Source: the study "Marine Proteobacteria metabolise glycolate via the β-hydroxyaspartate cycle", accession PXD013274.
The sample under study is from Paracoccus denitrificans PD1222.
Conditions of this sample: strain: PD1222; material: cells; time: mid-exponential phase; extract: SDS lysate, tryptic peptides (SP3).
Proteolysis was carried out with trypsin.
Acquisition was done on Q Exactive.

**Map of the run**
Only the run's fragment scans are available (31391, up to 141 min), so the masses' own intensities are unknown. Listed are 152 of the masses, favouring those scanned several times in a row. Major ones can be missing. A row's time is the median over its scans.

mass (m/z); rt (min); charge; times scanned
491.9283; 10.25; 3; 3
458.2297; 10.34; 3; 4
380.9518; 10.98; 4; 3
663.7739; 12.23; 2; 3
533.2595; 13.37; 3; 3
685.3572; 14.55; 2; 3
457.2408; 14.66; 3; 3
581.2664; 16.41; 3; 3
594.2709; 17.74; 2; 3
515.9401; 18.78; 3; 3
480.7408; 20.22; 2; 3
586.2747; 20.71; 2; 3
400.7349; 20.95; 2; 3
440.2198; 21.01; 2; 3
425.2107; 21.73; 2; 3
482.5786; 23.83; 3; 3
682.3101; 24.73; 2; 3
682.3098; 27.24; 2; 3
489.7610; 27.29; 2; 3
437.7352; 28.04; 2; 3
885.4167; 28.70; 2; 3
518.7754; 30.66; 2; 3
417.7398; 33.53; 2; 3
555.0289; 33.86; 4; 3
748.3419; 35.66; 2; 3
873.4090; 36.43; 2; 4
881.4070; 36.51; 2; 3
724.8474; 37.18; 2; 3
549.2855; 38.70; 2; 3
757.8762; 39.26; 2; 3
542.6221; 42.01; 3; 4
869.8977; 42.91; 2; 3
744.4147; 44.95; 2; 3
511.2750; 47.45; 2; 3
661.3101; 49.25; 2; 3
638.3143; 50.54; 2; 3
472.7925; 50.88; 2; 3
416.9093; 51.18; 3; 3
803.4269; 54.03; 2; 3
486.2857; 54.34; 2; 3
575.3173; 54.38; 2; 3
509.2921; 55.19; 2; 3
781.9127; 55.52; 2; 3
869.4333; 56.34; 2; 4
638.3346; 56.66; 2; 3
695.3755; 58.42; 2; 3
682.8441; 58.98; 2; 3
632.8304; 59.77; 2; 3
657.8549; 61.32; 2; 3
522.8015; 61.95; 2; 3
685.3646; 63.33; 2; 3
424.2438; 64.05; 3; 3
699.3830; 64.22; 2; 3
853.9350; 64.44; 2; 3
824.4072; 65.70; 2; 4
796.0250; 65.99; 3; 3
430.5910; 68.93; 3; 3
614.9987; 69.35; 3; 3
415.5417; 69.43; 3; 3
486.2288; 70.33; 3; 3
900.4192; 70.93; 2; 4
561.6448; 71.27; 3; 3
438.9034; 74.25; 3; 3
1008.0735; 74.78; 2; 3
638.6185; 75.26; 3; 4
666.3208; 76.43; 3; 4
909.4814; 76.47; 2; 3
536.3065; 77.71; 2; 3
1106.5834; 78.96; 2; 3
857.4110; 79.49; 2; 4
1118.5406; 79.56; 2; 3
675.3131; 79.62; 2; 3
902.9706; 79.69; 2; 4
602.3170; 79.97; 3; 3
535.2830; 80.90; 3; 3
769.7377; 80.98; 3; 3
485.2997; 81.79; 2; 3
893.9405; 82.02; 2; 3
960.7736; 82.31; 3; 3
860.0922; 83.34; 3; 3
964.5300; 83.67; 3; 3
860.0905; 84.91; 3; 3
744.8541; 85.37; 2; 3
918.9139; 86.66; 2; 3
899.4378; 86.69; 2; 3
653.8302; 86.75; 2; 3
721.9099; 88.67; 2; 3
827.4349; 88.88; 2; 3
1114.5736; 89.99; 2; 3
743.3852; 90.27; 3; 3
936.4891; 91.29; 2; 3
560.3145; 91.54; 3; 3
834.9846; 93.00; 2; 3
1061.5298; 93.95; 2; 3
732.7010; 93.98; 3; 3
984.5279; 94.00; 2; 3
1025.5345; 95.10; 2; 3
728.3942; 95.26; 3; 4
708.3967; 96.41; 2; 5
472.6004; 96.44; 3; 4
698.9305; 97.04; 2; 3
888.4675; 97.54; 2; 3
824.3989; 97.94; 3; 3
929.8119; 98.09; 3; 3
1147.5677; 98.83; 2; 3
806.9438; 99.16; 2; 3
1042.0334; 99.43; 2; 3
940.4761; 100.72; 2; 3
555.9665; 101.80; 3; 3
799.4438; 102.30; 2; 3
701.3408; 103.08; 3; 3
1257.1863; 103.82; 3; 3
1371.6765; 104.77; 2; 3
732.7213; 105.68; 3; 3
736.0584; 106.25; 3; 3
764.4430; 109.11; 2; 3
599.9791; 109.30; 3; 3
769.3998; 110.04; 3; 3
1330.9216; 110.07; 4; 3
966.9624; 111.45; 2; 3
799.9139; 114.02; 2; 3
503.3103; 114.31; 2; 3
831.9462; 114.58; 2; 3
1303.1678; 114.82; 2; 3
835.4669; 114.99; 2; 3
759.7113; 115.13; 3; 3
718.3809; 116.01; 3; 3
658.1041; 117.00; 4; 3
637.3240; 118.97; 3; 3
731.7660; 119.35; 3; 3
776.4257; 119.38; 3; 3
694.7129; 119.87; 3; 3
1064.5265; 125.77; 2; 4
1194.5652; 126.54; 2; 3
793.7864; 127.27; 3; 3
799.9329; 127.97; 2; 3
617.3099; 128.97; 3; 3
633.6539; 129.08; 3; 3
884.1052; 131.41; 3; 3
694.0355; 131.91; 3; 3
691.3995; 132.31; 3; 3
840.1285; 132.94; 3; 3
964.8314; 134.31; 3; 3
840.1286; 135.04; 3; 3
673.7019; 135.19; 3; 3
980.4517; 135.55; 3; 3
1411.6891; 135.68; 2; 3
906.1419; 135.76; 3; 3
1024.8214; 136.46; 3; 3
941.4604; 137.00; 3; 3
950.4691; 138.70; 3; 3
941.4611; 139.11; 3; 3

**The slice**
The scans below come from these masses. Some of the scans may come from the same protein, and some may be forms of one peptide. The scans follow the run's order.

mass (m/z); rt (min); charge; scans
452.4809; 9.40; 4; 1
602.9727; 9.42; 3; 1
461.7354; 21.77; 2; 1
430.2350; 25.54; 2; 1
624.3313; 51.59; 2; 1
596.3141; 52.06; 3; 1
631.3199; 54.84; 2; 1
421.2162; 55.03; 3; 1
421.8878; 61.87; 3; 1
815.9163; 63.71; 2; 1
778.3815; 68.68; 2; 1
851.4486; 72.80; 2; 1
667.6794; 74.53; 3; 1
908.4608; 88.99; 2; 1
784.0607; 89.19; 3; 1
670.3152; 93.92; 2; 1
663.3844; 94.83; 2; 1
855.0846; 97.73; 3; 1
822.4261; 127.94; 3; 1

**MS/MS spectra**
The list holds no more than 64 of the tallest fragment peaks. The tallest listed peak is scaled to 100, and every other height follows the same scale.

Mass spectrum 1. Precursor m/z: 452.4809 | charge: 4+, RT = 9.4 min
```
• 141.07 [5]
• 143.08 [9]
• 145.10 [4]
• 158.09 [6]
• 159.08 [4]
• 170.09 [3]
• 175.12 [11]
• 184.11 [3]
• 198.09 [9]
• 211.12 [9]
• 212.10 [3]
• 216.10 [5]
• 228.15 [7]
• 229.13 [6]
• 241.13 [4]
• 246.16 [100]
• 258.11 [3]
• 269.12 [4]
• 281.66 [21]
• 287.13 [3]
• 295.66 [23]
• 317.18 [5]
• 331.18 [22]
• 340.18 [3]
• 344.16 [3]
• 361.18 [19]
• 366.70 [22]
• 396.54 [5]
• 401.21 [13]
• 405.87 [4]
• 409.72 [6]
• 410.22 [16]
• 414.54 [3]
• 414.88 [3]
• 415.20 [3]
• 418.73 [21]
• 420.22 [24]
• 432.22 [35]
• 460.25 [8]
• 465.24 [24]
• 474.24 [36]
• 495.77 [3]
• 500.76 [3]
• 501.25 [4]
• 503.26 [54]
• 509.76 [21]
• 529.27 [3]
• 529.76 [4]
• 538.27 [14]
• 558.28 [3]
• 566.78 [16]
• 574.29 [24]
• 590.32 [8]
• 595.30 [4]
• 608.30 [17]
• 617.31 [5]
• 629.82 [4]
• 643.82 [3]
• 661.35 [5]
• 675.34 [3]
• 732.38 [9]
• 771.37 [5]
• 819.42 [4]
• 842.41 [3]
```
Possible sequences:
1) ARPAGHAASQAGGTAAADAR - 99%
Ion assignments: 141.07 int(AS-H2O) | 143.08 int(AA) | 158.09 y1-NH3 | 159.08 int(AS) | 175.12 y1 | 198.09 int(SQ-H2O) | 211.12 b2-NH3 | 216.10 int(SQ) | 228.15 b2 | 229.13 y2-NH3 | 246.16 y2 | 258.11 int(AAD) | 269.12 int(ASQ-H2O) | 287.13 int(ASQ) | 295.66 b6²⁺ | 331.18 b7²⁺ | 340.18 b11³⁺ | 344.16 y3-NH3 | 361.18 y3 | 366.70 b8²⁺ | 401.21 b9-H2O²⁺ | 410.22 b9²⁺ | 415.20 y4-NH3 | 432.22 y4 | 465.24 b10-H2O²⁺ | 474.24 b10²⁺ | 500.76 b11-H2O²⁺ | 501.25 b11-NH3²⁺ | 503.26 y5 | 509.76 b11²⁺ | 529.27 b12-H2O²⁺ | 529.76 b12-NH3²⁺ | 538.27 b12²⁺ | 558.28 b13-NH3²⁺ | 566.78 b13²⁺ | 574.29 y6 | 590.32 b6 | 608.30 b14-H2O²⁺ | 617.31 b14²⁺ | 643.82 b15-H2O²⁺ | 661.35 b7 | 675.34 y7 | 771.37 y9-H2O | 819.42 b9 | 842.41 y10-H2O

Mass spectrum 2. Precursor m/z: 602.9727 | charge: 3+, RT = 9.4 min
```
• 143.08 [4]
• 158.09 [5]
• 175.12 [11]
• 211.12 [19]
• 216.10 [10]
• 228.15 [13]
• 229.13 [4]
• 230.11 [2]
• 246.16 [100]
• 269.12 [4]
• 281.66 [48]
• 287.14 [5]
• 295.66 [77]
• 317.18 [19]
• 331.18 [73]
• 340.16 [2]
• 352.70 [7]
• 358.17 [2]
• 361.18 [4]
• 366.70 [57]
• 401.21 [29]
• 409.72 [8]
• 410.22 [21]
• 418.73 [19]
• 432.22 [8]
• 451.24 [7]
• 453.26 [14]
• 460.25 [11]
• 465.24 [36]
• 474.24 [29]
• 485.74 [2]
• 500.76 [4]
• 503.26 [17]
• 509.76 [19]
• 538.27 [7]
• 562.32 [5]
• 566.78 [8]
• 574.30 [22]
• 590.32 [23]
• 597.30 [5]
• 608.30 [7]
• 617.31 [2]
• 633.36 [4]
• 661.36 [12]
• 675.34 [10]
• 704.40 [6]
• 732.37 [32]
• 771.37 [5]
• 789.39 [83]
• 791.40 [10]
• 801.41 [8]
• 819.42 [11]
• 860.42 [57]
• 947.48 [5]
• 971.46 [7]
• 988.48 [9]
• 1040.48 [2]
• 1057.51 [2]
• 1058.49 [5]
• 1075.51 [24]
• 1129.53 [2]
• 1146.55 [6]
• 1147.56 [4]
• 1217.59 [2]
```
The same neutral mass as scan 1, at another charge and at about the same time. Recurring here: that scan's b14²⁺, y1, y2, y3, y4, y5, y6 and y7.
Possible sequences:
1) ARPAGHAASQAGGTAAADAR - 99%
Ion assignments: 143.08 int(AA) | 158.09 y1-NH3 | 175.12 y1 | 211.12 b2-NH3 | 216.10 int(SQ) | 228.15 b2 | 229.13 y2-NH3 | 230.11 int(AAS) | 246.16 y2 | 269.12 int(ASQ-H2O) | 287.14 int(ASQ) | 295.66 b6²⁺ | 331.18 b7²⁺ | 358.17 y8-NH3²⁺ | 361.18 y3 | 366.70 b8²⁺ | 401.21 b9-H2O²⁺ | 410.22 b9²⁺ | 432.22 y4 | 453.26 b5 | 465.24 b10-H2O²⁺ | 474.24 b10²⁺ | 485.74 y11-H2O²⁺ | 500.76 b11-H2O²⁺ | 503.26 y5 | 509.76 b11²⁺ | 538.27 b12²⁺ | 562.32 a6 | 566.78 b13²⁺ | 574.30 y6 | 590.32 b6 | 597.30 prec-NH3³⁺ | 608.30 b14-H2O²⁺ | 617.31 b14²⁺ | 633.36 a7 | 661.36 b7 | 675.34 y7 | 771.37 y9-H2O | 789.39 y9 | 801.41 b9-H2O | 819.42 b9 | 860.42 y10 | 947.48 b10 | 971.46 y11-NH3 | 988.48 y11 | 1075.51 y12 | 1129.53 y13-NH3 | 1146.55 y13 | 1217.59 y14

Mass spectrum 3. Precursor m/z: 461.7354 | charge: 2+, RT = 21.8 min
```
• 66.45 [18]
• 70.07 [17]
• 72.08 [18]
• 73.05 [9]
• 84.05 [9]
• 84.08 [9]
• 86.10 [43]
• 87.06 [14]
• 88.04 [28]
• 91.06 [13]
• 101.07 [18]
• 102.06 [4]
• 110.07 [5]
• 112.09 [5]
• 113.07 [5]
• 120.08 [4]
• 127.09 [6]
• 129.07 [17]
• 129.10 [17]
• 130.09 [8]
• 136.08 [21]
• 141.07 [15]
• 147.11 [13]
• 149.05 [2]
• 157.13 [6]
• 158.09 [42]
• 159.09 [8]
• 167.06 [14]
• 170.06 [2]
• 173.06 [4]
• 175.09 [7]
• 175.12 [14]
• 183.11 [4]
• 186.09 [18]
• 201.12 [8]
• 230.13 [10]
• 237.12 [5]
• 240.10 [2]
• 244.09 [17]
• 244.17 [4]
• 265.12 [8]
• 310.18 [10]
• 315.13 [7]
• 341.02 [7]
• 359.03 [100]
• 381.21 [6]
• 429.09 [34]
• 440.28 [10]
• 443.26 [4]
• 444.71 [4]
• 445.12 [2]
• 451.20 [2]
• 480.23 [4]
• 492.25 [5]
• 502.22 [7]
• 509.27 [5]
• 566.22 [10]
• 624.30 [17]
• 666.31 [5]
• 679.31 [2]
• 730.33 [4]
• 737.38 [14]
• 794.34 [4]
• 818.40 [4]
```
Possible sequences:
1) NALDQAYK - 99%
Ion assignments: 84.05 imm Q-NH3 | 84.08 imm K-NH3 | 86.10 imm L/I | 87.06 a1 | 88.04 imm D | 101.07 imm Q | 129.10 y1-H2O | 130.09 y1-NH3 | 136.08 imm Y | 147.11 y1 | 158.09 a2 | 186.09 b2 | 310.18 y2 | 315.13 int(DQA) | 381.21 y3 | 492.25 y4-NH3 | 509.27 y4 | 624.30 y5 | 737.38 y6
Likely also present: AGDLDEM[Oxidation]R [z=2] - 129.07 b2 | 175.12 y1 | 244.09 b3 | 451.20 y3 | 566.22 y4 | 679.31 y5 | 794.34 y6

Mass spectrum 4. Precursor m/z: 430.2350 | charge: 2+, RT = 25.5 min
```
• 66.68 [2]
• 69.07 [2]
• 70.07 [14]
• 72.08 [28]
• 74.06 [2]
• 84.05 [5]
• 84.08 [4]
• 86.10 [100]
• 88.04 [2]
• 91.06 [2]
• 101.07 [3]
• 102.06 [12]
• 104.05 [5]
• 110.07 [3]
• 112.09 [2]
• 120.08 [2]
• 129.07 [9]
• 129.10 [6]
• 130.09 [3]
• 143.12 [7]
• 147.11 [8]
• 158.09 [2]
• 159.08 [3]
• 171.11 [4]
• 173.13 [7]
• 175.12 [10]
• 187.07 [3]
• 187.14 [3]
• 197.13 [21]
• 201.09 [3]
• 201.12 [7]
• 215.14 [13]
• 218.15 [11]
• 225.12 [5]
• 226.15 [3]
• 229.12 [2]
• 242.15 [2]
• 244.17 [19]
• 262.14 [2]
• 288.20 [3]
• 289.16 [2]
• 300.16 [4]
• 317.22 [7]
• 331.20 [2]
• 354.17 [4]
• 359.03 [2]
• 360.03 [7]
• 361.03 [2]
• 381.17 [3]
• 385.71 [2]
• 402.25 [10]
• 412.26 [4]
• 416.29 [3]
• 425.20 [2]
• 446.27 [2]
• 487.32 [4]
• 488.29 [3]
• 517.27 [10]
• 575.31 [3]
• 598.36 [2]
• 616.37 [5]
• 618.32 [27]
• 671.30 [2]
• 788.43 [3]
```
Possible sequences:
1) AGITDLNR - 99%
Ion assignments: 74.06 imm T | 86.10 imm L/I | 88.04 imm D | 101.07 a2 | 112.09 imm R-NH3 | 129.07 b2 | 158.09 y1-NH3 | 175.12 y1 | 242.15 b3 | 289.16 y2 | 385.71 y7-H2O²⁺ | 402.25 y3 | 517.27 y4 | 618.32 y5 | 788.43 y7

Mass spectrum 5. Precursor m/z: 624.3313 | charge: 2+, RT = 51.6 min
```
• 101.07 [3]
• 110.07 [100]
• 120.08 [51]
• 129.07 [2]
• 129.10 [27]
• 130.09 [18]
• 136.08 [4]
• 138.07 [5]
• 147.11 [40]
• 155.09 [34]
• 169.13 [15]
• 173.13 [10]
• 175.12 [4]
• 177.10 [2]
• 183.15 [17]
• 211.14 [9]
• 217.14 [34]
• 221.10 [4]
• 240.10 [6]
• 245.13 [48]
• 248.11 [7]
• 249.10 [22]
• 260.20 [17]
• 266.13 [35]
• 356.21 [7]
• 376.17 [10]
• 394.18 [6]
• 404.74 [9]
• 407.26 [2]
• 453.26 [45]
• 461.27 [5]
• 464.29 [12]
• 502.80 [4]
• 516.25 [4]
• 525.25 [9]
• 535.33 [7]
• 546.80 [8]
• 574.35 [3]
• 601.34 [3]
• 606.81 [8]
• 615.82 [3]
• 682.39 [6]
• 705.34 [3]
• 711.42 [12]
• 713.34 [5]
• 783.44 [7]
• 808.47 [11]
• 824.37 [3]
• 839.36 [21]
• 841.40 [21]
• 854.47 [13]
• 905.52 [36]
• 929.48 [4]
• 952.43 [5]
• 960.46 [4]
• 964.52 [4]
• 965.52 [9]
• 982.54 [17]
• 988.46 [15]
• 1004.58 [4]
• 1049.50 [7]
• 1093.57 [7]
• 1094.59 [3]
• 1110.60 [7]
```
Possible sequences:
1) HQQATFAGFIK - 99%
Ion assignments: 101.07 imm Q | 110.07 imm H | 120.08 imm F | 129.07 int(AG) | 129.10 y1-H2O | 130.09 y1-NH3 | 147.11 y1 | 248.11 b2-H2O | 249.10 b2-NH3 | 260.20 y2 | 266.13 b2 | 376.17 b3-H2O | 394.18 b3 | 407.26 y3 | 464.29 y4 | 535.33 y5 | 546.80 y10-H2O²⁺ | 615.82 prec-NH3²⁺ | 682.39 y6 | 713.34 b6 | 783.44 y7 | 824.37 b8-NH3 | 841.40 b8 | 854.47 y8 | 960.46 a9 | 964.52 y9-H2O | 965.52 y9-NH3 | 982.54 y9 | 988.46 b9 | 1093.57 y10-NH3 | 1110.60 y10
Likely also present: IMVPPHIGVGTK [z=2] - 245.13 b2 | 461.27 y5 | 574.35 y6 | 711.42 y7 | 808.47 y8 | 905.52 y9 | 1004.58 y10

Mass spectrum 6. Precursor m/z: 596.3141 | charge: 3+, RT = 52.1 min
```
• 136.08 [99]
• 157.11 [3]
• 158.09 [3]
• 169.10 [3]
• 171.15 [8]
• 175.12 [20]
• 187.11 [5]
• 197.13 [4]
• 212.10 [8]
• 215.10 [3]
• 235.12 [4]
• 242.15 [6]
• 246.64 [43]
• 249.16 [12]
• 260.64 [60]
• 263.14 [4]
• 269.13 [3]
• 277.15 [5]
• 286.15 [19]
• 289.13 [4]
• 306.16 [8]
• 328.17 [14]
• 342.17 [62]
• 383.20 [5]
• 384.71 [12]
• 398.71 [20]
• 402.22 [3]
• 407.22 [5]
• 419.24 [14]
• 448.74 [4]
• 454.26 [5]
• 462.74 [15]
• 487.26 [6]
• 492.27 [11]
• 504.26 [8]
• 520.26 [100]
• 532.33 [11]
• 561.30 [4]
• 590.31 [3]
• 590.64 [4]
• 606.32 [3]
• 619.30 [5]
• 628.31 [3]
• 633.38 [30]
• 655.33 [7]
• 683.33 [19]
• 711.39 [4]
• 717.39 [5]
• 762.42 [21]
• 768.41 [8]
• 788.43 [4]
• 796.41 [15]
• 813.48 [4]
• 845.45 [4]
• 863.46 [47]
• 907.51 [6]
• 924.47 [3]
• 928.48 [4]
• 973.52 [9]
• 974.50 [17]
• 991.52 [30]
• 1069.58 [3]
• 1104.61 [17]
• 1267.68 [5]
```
Possible sequences:
1) REPHYLQTETILMR - 99%
Ion assignments: 136.08 imm Y | 157.11 y1-H2O | 158.09 y1-NH3 | 175.12 y1 | 235.12 int(PH) | 242.15 int(LQ) | 249.16 int(YL-CO) | 260.64 b4²⁺ | 269.13 b2-NH3 | 277.15 int(YL) | 286.15 b2 | 289.13 y2-NH3 | 306.16 y2 | 342.17 b5²⁺ | 383.20 b3 | 398.71 b6²⁺ | 402.22 y3-NH3 | 419.24 y3 | 462.74 b7²⁺ | 487.26 y8-H2O²⁺ | 492.27 a4 | 504.26 b8-H2O²⁺ | 520.26 b4 | 532.33 y4 | 590.31 prec-H2O³⁺ | 590.64 prec-NH3³⁺ | 619.30 b10-H2O²⁺ | 628.31 b10²⁺ | 633.38 y5 | 655.33 a5 | 683.33 b5 | 762.42 y6 | 768.41 a6 | 796.41 b6 | 845.45 y7-H2O | 863.46 y7 | 924.47 b7 | 973.52 y8-H2O | 974.50 y8-NH3 | 991.52 y8 | 1104.61 y9 | 1267.68 y10

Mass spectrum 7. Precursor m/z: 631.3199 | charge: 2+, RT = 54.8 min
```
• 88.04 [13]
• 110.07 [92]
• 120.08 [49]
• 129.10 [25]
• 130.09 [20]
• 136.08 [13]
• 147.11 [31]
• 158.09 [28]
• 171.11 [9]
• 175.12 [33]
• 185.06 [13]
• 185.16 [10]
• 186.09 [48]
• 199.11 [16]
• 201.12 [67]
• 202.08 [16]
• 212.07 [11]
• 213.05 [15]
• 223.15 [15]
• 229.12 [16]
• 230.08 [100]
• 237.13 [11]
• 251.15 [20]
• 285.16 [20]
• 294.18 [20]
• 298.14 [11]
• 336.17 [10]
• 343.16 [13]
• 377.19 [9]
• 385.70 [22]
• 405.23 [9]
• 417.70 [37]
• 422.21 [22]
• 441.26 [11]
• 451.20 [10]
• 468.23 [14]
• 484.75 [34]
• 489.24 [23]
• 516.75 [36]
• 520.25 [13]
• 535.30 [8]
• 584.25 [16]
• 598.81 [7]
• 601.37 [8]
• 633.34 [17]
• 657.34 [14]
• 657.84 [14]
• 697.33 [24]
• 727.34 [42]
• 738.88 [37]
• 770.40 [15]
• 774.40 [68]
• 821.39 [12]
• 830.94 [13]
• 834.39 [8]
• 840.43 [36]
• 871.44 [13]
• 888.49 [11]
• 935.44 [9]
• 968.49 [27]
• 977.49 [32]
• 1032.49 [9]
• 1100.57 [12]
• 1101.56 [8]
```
Possible sequences:
1) NAVHLGGGDFFK - 99%
Ion assignments: 88.04 imm D | 110.07 imm H | 120.08 imm F | 129.10 y1-H2O | 130.09 y1-NH3 | 147.11 y1 | 158.09 a2 | 186.09 b2 | 230.08 int(GGD) | 285.16 b3 | 294.18 y2 | 422.21 b4 | 489.24 y9²⁺ | 535.30 b5 | 727.34 y7 | 821.39 b9 | 840.43 y8 | 977.49 y9
Likely also present: DLPTHIDFM[Oxidation]R [z=2] - 175.12 y1 | 229.12 b2 | 584.25 y4 | 697.33 y5 | 834.39 y6 | 935.44 y7

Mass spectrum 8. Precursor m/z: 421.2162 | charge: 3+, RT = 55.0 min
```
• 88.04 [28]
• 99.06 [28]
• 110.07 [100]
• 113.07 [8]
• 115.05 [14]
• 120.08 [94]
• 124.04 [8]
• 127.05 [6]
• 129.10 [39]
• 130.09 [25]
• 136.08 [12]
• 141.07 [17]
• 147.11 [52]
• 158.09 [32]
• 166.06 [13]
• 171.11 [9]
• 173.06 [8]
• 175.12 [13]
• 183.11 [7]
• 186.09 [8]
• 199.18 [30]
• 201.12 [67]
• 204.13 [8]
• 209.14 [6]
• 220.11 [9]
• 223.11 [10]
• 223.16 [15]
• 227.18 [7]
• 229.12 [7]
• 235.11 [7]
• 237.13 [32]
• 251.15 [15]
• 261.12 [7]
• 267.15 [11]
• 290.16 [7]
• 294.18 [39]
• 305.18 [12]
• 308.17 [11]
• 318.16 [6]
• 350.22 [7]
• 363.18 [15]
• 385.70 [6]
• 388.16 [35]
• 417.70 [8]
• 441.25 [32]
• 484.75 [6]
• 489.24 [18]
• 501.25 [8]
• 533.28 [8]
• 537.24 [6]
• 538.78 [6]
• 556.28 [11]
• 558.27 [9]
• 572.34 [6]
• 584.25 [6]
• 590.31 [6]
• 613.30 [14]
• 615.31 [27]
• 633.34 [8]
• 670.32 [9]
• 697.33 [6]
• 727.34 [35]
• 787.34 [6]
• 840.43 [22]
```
Same neutral mass as scan 7, at another charge and at about the same time. Shared peaks include that scan's b2, y1, y2, y7, y8 and y9²⁺.
Possible sequences:
1) NAVHLGGGDFFK - 99%
Ion assignments: 88.04 imm D | 110.07 imm H | 115.05 int(GG) | 120.08 imm F | 129.10 y1-H2O | 130.09 y1-NH3 | 147.11 y1 | 158.09 a2 | 171.11 int(AV) | 173.06 int(GD) | 186.09 b2 | 209.14 int(VH-CO) | 223.16 int(HL-CO) | 237.13 int(VH) | 251.15 int(HL) | 267.15 b3-H2O | 294.18 y2 | 308.17 int(AVH) | 350.22 int(VHL) | 441.25 y3 | 489.24 y9²⁺ | 538.78 y10²⁺ | 556.28 y4 | 558.27 b11²⁺ | 613.30 y5 | 670.32 y6 | 727.34 y7 | 840.43 y8

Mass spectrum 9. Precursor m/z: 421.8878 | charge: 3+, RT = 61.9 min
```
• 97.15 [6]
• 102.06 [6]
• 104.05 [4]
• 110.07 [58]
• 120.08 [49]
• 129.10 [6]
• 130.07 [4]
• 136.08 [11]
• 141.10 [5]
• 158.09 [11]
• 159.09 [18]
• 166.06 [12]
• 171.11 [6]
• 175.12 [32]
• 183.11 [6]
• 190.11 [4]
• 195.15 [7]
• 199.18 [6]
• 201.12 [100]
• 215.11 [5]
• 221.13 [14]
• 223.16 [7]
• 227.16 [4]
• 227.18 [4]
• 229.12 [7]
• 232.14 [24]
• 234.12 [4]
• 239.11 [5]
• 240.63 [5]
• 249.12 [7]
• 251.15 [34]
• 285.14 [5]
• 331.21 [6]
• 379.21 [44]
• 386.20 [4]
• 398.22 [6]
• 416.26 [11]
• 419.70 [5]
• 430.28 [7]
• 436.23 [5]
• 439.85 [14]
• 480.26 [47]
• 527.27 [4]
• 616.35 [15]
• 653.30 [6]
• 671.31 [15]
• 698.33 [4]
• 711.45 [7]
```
Possible sequences:
1) LHFESGLTFGR - 99%
Ion assignments: 102.06 imm E | 110.07 imm H | 120.08 imm F | 158.09 y1-NH3 | 171.11 int(GL) | 175.12 y1 | 190.11 y3²⁺ | 215.11 y2-NH3 | 221.13 int(TF-CO) | 223.16 a2 | 232.14 y2 | 240.63 y4²⁺ | 249.12 int(TF) | 251.15 b2 | 285.14 int(HF) | 379.21 y3 | 398.22 b3 | 480.26 y4 | 653.30 b6-H2O | 671.31 b6

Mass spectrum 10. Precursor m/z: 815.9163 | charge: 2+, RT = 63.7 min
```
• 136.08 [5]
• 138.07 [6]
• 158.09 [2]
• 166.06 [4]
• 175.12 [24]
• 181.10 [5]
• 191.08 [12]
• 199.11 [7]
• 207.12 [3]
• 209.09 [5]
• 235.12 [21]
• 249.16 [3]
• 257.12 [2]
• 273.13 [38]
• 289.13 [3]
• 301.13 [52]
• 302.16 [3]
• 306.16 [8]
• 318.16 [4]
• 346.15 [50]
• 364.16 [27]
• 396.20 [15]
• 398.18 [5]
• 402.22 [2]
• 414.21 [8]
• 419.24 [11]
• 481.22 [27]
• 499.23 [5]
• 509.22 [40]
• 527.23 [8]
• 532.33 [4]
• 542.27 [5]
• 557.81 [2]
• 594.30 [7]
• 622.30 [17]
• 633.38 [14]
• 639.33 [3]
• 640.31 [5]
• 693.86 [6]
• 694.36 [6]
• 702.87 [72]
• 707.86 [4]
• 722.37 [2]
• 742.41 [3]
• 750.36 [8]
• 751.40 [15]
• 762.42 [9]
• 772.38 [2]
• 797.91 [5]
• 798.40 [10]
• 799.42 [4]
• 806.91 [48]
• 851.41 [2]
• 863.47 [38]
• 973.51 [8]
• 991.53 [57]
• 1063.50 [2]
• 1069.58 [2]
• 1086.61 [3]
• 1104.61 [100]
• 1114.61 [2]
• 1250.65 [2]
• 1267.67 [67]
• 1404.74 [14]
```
Relative to scan 6, the neutral mass is about 156.10 Da lighter. Shared peaks include that scan's y3, y4, y5, y6, y7, y8, y9 and y10. Shifted by that mass: that scan's b4 to 364.16 (b3 here), b5 to 527.23 (b4 here), b6 to 640.31 (b5 here).
Possible sequences:
1) EPHYLQTETILMR - 99%
Ion assignments: 136.08 imm Y | 158.09 y1-NH3 | 175.12 y1 | 199.11 a2 | 207.12 int(PH-CO) | 209.09 b2-H2O | 235.12 int(PH) | 273.13 int(HY-CO) | 289.13 y2-NH3 | 301.13 int(HY) | 306.16 y2 | 346.15 b3-H2O | 364.16 b3 | 398.18 int(PHY) | 402.22 y3-NH3 | 414.21 int(HYL) | 419.24 y3 | 499.23 a4 | 509.22 b4-H2O | 527.23 b4 | 532.33 y4 | 542.27 int(HYLQ) | 622.30 b5-H2O | 633.38 y5 | 639.33 int(PHYLQ) | 640.31 b5 | 693.86 y11-H2O²⁺ | 694.36 y11-NH3²⁺ | 702.87 y11²⁺ | 750.36 b6-H2O | 751.40 y12²⁺ | 762.42 y6 | 806.91 prec-H2O²⁺ | 851.41 b7-H2O | 863.47 y7 | 973.51 y8-H2O | 991.53 y8 | 1086.61 y9-H2O | 1104.61 y9 | 1250.65 y10-NH3 | 1267.67 y10 | 1404.74 y11

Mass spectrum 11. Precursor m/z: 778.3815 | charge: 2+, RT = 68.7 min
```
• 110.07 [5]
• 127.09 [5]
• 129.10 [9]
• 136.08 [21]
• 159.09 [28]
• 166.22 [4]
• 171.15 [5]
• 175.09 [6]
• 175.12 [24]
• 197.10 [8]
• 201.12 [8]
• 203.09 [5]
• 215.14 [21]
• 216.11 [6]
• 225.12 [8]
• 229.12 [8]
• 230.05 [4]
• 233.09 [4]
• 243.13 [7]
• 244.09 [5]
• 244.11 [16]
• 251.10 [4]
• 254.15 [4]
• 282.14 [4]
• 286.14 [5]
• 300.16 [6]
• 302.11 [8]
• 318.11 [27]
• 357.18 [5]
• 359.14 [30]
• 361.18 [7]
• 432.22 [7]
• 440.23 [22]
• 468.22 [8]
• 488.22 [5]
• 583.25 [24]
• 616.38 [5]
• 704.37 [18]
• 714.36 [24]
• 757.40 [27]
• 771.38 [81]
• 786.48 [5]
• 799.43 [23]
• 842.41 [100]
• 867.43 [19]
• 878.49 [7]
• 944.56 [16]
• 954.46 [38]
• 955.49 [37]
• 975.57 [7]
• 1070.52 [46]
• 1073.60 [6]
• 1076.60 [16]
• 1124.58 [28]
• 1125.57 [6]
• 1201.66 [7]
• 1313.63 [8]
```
Possible sequences:
1) ELGWDIAGPNAAGER - 99%
Ion assignments: 159.09 imm W | 175.12 y1 | 201.12 int(DI-CO) | 215.14 a2 | 216.11 int(GW-CO) | 225.12 b2-H2O | 229.12 int(DI) | 243.13 b2 | 244.11 int(GW) | 282.14 b3-H2O | 300.16 b3 | 302.11 int(WD) | 357.18 int(DIAG) | 359.14 int(GWD) | 361.18 y3 | 432.22 y4 | 468.22 b4-H2O | 583.25 b5-H2O | 771.38 y8 | 842.41 b8 | 955.49 y10 | 1070.52 y11 | 1313.63 y13

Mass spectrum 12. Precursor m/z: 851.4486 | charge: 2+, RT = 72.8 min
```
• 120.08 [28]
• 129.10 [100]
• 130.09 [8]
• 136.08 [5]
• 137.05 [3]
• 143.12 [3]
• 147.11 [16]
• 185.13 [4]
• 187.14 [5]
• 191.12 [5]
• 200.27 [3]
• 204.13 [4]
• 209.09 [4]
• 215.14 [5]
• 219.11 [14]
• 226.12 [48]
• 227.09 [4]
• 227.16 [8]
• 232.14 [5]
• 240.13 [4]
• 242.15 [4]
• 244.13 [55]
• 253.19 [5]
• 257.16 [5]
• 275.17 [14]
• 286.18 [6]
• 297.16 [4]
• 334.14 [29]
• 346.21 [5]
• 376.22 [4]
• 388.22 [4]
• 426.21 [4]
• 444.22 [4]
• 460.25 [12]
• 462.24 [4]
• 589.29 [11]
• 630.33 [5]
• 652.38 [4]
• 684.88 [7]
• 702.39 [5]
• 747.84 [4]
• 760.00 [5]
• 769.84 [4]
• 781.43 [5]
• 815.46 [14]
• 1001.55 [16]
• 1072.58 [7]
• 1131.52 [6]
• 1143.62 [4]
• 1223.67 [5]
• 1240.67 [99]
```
Possible sequences:
1) FADKPAAWLLENAQK - 99%
Ion assignments: 120.08 imm F | 129.10 y1-H2O | 130.09 y1-NH3 | 147.11 y1 | 191.12 a2 | 219.11 b2 | 240.13 int(PAA) | 244.13 int(DK) | 257.16 y2-H2O | 275.17 y2 | 334.14 b3 | 346.21 y3 | 426.21 int(PAAW) | 444.22 b8²⁺ | 460.25 y4 | 462.24 b4 | 589.29 y5 | 630.33 b6 | 652.38 int(PAAWLL) | 684.88 y12²⁺ | 702.39 y6 | 815.46 y7 | 1001.55 y8 | 1072.58 y9 | 1143.62 y10 | 1240.67 y11

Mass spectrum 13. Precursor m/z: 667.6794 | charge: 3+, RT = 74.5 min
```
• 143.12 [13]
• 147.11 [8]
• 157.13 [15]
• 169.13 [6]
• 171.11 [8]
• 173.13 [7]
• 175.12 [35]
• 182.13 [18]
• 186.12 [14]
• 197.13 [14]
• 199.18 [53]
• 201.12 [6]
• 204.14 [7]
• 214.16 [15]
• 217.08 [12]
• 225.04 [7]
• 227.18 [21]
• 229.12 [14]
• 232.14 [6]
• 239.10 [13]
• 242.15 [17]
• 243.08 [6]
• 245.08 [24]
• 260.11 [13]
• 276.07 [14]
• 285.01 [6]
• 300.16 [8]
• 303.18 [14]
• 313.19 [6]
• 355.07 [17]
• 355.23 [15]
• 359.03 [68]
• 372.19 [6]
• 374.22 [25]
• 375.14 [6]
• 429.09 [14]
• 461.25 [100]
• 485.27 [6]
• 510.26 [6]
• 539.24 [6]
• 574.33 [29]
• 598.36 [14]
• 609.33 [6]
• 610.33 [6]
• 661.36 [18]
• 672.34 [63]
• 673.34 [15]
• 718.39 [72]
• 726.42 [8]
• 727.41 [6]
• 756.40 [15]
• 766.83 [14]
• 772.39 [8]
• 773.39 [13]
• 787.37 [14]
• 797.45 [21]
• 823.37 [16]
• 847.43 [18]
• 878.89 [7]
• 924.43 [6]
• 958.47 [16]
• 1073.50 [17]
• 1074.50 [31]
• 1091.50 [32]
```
Possible sequences:
1) GKADLLQAIDEEGSISAAGR - 99%
Ion assignments: 175.12 y1 | 186.12 b2 | 232.14 y2 | 300.16 int(ADL) | 303.18 y3 | 313.19 int(LQA) | 355.23 int(LLQ) | 372.19 b4 | 374.22 y4 | 461.25 y5 | 485.27 b5 | 574.33 y6 | 598.36 b6 | 661.36 y7 | 718.39 y8 | 726.42 b7 | 797.45 b8 | 847.43 y9 | 958.47 y10-H2O | 1091.50 y11

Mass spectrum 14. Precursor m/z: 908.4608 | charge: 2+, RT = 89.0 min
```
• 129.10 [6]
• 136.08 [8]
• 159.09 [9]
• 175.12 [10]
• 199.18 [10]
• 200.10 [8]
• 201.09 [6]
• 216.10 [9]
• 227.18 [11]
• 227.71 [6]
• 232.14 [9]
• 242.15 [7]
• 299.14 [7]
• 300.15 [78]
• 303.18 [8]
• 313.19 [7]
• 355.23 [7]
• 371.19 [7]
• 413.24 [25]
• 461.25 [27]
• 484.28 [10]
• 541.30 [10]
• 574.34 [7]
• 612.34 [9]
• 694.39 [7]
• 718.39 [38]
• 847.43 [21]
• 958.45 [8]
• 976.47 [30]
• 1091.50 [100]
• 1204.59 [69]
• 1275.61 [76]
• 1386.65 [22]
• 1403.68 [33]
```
Relative to scan 13, the neutral mass is about 185.11 Da lighter. Shared peaks include that scan's y1, y2, y3, y5, y6, y8, y9 and y11. Moved by the same mass: that scan's b5 to 300.15 (b3 here), b6 to 413.24 (b4 here), b8 to 612.34 (b6 here).
Possible sequences:
1) ADLLQAIDEEGSISAAGR - 99%
Ion assignments: 175.12 y1 | 199.18 int(LL-CO) | 200.10 int(QA) | 227.18 int(LL) | 232.14 y2 | 242.15 int(LQ) | 300.15 b3 | 303.18 y3 | 313.19 int(LQA) | 355.23 int(LLQ) | 413.24 b4 | 461.25 y5 | 541.30 b5 | 574.34 y6 | 612.34 b6 | 718.39 y8 | 847.43 y9 | 958.45 y10-H2O | 976.47 y10 | 1091.50 y11 | 1204.59 y12 | 1275.61 y13 | 1386.65 y14-NH3 | 1403.68 y14

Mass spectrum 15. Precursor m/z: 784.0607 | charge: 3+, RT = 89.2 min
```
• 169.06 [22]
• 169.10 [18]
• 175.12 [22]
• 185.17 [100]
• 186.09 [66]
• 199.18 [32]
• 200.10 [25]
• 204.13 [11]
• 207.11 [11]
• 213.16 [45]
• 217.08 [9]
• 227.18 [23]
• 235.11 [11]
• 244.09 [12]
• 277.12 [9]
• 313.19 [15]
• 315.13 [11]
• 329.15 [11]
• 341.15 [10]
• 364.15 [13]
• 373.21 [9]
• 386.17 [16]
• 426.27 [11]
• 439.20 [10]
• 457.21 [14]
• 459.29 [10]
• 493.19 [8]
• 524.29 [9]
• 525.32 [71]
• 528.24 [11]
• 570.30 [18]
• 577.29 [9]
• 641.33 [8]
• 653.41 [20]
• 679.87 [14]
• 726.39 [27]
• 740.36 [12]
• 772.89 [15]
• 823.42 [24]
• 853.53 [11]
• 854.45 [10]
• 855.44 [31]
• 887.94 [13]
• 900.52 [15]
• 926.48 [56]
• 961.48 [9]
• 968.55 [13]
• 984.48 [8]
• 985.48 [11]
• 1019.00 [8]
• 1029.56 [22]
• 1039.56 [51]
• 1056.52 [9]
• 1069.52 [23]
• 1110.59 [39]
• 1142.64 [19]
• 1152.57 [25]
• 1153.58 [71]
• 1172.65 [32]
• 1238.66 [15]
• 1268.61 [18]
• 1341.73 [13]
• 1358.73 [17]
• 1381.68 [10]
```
Possible sequences:
1) VITDFETGEWGFDTVKPGPVR - 99%
Ion assignments: 175.12 y1 | 185.17 a2 | 213.16 b2 | 364.15 int(TDF) | 426.27 int(TVKP) | 493.19 int(TDFE) | 525.32 y5 | 653.41 y6 | 679.87 y12²⁺ | 772.89 y14²⁺ | 823.42 y15²⁺ | 853.53 y8 | 887.94 y16²⁺ | 961.48 y17²⁺ | 968.55 y9 | 1019.00 y18²⁺ | 1069.52 y19²⁺ | 1172.65 y11 | 1358.73 y12
Likely also present: AAADGAALAEGVFFTR [z=2] - 329.15 b4 | 386.17 b5 | 457.21 b6 | 528.24 b7 | 641.33 b8 | 726.39 y6 | 855.44 y7 | 926.48 y8 | 1039.56 y9 | 1110.59 y10 | 1238.66 y12

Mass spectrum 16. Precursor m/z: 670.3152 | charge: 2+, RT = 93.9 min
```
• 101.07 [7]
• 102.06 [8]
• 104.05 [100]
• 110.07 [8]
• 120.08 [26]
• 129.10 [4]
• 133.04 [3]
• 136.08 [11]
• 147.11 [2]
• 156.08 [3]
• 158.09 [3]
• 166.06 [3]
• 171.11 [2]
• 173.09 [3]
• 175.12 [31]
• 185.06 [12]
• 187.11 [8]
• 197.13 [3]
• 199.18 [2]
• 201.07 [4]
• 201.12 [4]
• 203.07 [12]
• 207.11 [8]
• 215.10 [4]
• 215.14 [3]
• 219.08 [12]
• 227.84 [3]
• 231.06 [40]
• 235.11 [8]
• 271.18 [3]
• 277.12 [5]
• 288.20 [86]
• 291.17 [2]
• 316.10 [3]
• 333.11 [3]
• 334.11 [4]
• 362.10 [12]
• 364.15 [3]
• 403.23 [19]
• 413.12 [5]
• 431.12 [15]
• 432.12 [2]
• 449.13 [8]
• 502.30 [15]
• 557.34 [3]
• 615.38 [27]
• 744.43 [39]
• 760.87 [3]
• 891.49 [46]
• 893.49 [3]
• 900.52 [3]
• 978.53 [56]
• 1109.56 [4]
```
Possible sequences:
1) DDMSFELVDLR - 99%
Ion assignments: 102.06 imm E | 104.05 imm M | 120.08 imm F | 158.09 y1-NH3 | 175.12 y1 | 187.11 int(VD-CO) | 201.07 int(MS-H2O) | 203.07 a2 | 207.11 int(SF-CO) | 215.10 int(VD) | 219.08 int(MS) | 231.06 b2 | 235.11 int(SF) | 271.18 y2-NH3 | 277.12 int(FE) | 288.20 y2 | 334.11 a3 | 362.10 b3 | 364.15 int(SFE) | 403.23 y3 | 431.12 b4-H2O | 449.13 b4 | 502.30 y4 | 615.38 y5 | 744.43 y6 | 891.49 y7 | 978.53 y8

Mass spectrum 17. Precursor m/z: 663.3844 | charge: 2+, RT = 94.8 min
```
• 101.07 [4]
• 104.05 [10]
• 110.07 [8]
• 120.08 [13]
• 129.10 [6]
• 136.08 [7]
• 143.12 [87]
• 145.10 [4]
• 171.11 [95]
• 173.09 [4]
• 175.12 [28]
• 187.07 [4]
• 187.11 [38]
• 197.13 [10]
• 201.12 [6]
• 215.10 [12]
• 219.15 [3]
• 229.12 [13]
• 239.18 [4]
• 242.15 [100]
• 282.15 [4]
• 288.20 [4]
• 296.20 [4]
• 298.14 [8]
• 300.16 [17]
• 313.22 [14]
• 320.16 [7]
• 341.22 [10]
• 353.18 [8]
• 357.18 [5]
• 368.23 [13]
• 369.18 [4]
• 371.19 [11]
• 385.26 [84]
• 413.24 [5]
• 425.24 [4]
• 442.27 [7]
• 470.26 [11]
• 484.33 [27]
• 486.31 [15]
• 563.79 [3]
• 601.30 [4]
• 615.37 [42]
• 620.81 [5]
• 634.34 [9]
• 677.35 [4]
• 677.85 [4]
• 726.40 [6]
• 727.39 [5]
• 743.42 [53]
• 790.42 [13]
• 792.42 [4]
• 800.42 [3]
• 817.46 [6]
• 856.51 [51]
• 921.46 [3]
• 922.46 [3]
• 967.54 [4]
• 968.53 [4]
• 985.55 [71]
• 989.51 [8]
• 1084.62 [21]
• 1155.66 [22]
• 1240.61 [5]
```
Possible sequences:
1) GIAVELQMVPLR - 99%
Ion assignments: 101.07 imm Q | 104.05 imm M | 143.12 a2 | 171.11 b2 | 175.12 y1 | 197.13 int(VP) | 201.12 int(VE-CO) | 229.12 int(VE) | 242.15 b3 | 282.15 int(AVE-H2O) | 288.20 y2 | 300.16 int(AVE) | 313.22 a4 | 341.22 b4 | 353.18 int(ELQ-H2O) | 368.23 y3-NH3 | 371.19 int(ELQ) | 385.26 y3 | 413.24 int(IAVE) | 442.27 a5 | 470.26 b5 | 484.33 y4 | 615.37 y5 | 726.40 y6-NH3 | 743.42 y6 | 856.51 y7 | 967.54 y8-H2O | 968.53 y8-NH3 | 985.55 y8 | 1084.62 y9 | 1155.66 y10

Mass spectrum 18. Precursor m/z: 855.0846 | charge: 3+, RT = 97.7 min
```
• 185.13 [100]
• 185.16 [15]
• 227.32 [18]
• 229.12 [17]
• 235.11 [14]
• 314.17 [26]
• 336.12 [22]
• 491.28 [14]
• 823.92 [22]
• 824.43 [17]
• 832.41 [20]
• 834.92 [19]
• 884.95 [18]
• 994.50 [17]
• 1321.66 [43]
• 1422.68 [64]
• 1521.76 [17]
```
Possible sequences:
1) LAEFDGYVFVTSEYNHSISGSLK - 90%
Ion assignments: 185.13 b2 | 314.17 b3 | 336.12 int(DGY) | 491.28 y5 | 834.92 y15²⁺ | 994.50 y18²⁺ | 1321.66 y12 | 1422.68 y13 | 1521.76 y14

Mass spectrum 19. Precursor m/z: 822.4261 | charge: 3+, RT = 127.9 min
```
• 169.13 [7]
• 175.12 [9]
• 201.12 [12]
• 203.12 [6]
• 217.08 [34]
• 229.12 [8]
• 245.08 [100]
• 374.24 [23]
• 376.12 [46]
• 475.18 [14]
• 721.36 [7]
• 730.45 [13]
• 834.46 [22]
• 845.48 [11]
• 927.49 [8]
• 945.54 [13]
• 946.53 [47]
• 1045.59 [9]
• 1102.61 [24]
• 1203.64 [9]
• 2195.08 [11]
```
Possible sequences:
1) DEMVTADVIFAATGVTNGSIVAGVK - 90%
Ion assignments: 201.12 int(VT) | 217.08 a2 | 245.08 b2 | 374.24 y4 | 376.12 b3 | 475.18 b4 | 730.45 y8 | 945.54 y10 | 1045.59 y22²⁺

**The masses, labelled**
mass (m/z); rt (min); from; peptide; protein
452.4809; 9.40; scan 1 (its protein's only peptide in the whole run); ARPAGHAASQAGGTAAADAR; Uncharacterized 9.3 kDa protein in nqo2 3'region (P29907) (rests on one peptide)
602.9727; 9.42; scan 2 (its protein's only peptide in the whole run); ARPAGHAASQAGGTAAADAR; Uncharacterized 9.3 kDa protein in nqo2 3'region (P29907) (rests on one peptide)
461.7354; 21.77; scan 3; NALDQAYK; NADPH-dependent FMN reductase (A1AYV0)
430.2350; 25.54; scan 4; AGITDLNR; Fructose-1,6-bisphosphatase (A1B377)
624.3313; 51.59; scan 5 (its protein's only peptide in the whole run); HQQATFAGFIK; ctaH (rests on one peptide)
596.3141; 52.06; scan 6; REPHYLQTETILMR; Fructose-1,6-bisphosphatase (A1B377)
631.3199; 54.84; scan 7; NAVHLGGGDFFK; NADPH-dependent FMN reductase (A1AYV0)
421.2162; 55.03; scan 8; NAVHLGGGDFFK; NADPH-dependent FMN reductase (A1AYV0)
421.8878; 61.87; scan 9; LHFESGLTFGR; Putative transcriptional regulator, ModE family (A1B5F7)
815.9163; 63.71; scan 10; EPHYLQTETILMR; Fructose-1,6-bisphosphatase (A1B377)
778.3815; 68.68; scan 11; ELGWDIAGPNAAGER; Protocatechuate 3,4-dioxygenase, alpha subunit (A1B7S0)
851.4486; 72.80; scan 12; FADKPAAWLLENAQK; NADPH-dependent FMN reductase (A1AYV0)
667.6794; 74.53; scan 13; GKADLLQAIDEEGSISAAGR; Putative transcriptional regulator, ModE family (A1B5F7)
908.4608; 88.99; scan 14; ADLLQAIDEEGSISAAGR; Putative transcriptional regulator, ModE family (A1B5F7)
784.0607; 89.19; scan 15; VITDFETGEWGFDTVKPGPVR; Protocatechuate 3,4-dioxygenase, alpha subunit (A1B7S0)
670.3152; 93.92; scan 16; DDMSFELVDLR; NADPH-dependent FMN reductase (A1AYV0)
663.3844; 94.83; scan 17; GIAVELQMVPLR; NADPH-dependent FMN reductase (A1AYV0)
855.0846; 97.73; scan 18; LAEFDGYVFVTSEYNHSISGSLK; NADPH-dependent FMN reductase (A1AYV0)
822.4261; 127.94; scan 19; DEMVTADVIFAATGVTNGSIVAGVK; Fructose-1,6-bisphosphatase (A1B377)

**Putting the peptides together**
- Scans 3, 7, 8, 12, 16, 17 and 18: 6 peptides of NADPH-dependent FMN reductase (Pden_0330, A1AYV0). These scans cover residues 19-33, 35-45, 75-105 and 131-154 of its 197 residues.
- Scans 4, 6, 10 and 19: 4 peptides of Fructose-1,6-bisphosphatase (Pden_1876, A1B377). These scans cover residues 255-262 and 267-305 of its 321 residues.
- Scans 9, 13 and 14: 3 peptides of Putative transcriptional regulator, ModE family (Pden_2664, A1B5F7). These scans cover residues 11-41 of its 118 residues.
- Scans 11 and 15: 2 peptides of Protocatechuate 3,4-dioxygenase, alpha subunit (Pden_3494, A1B7S0). These scans cover residues 43-57 and 107-127 of its 236 residues.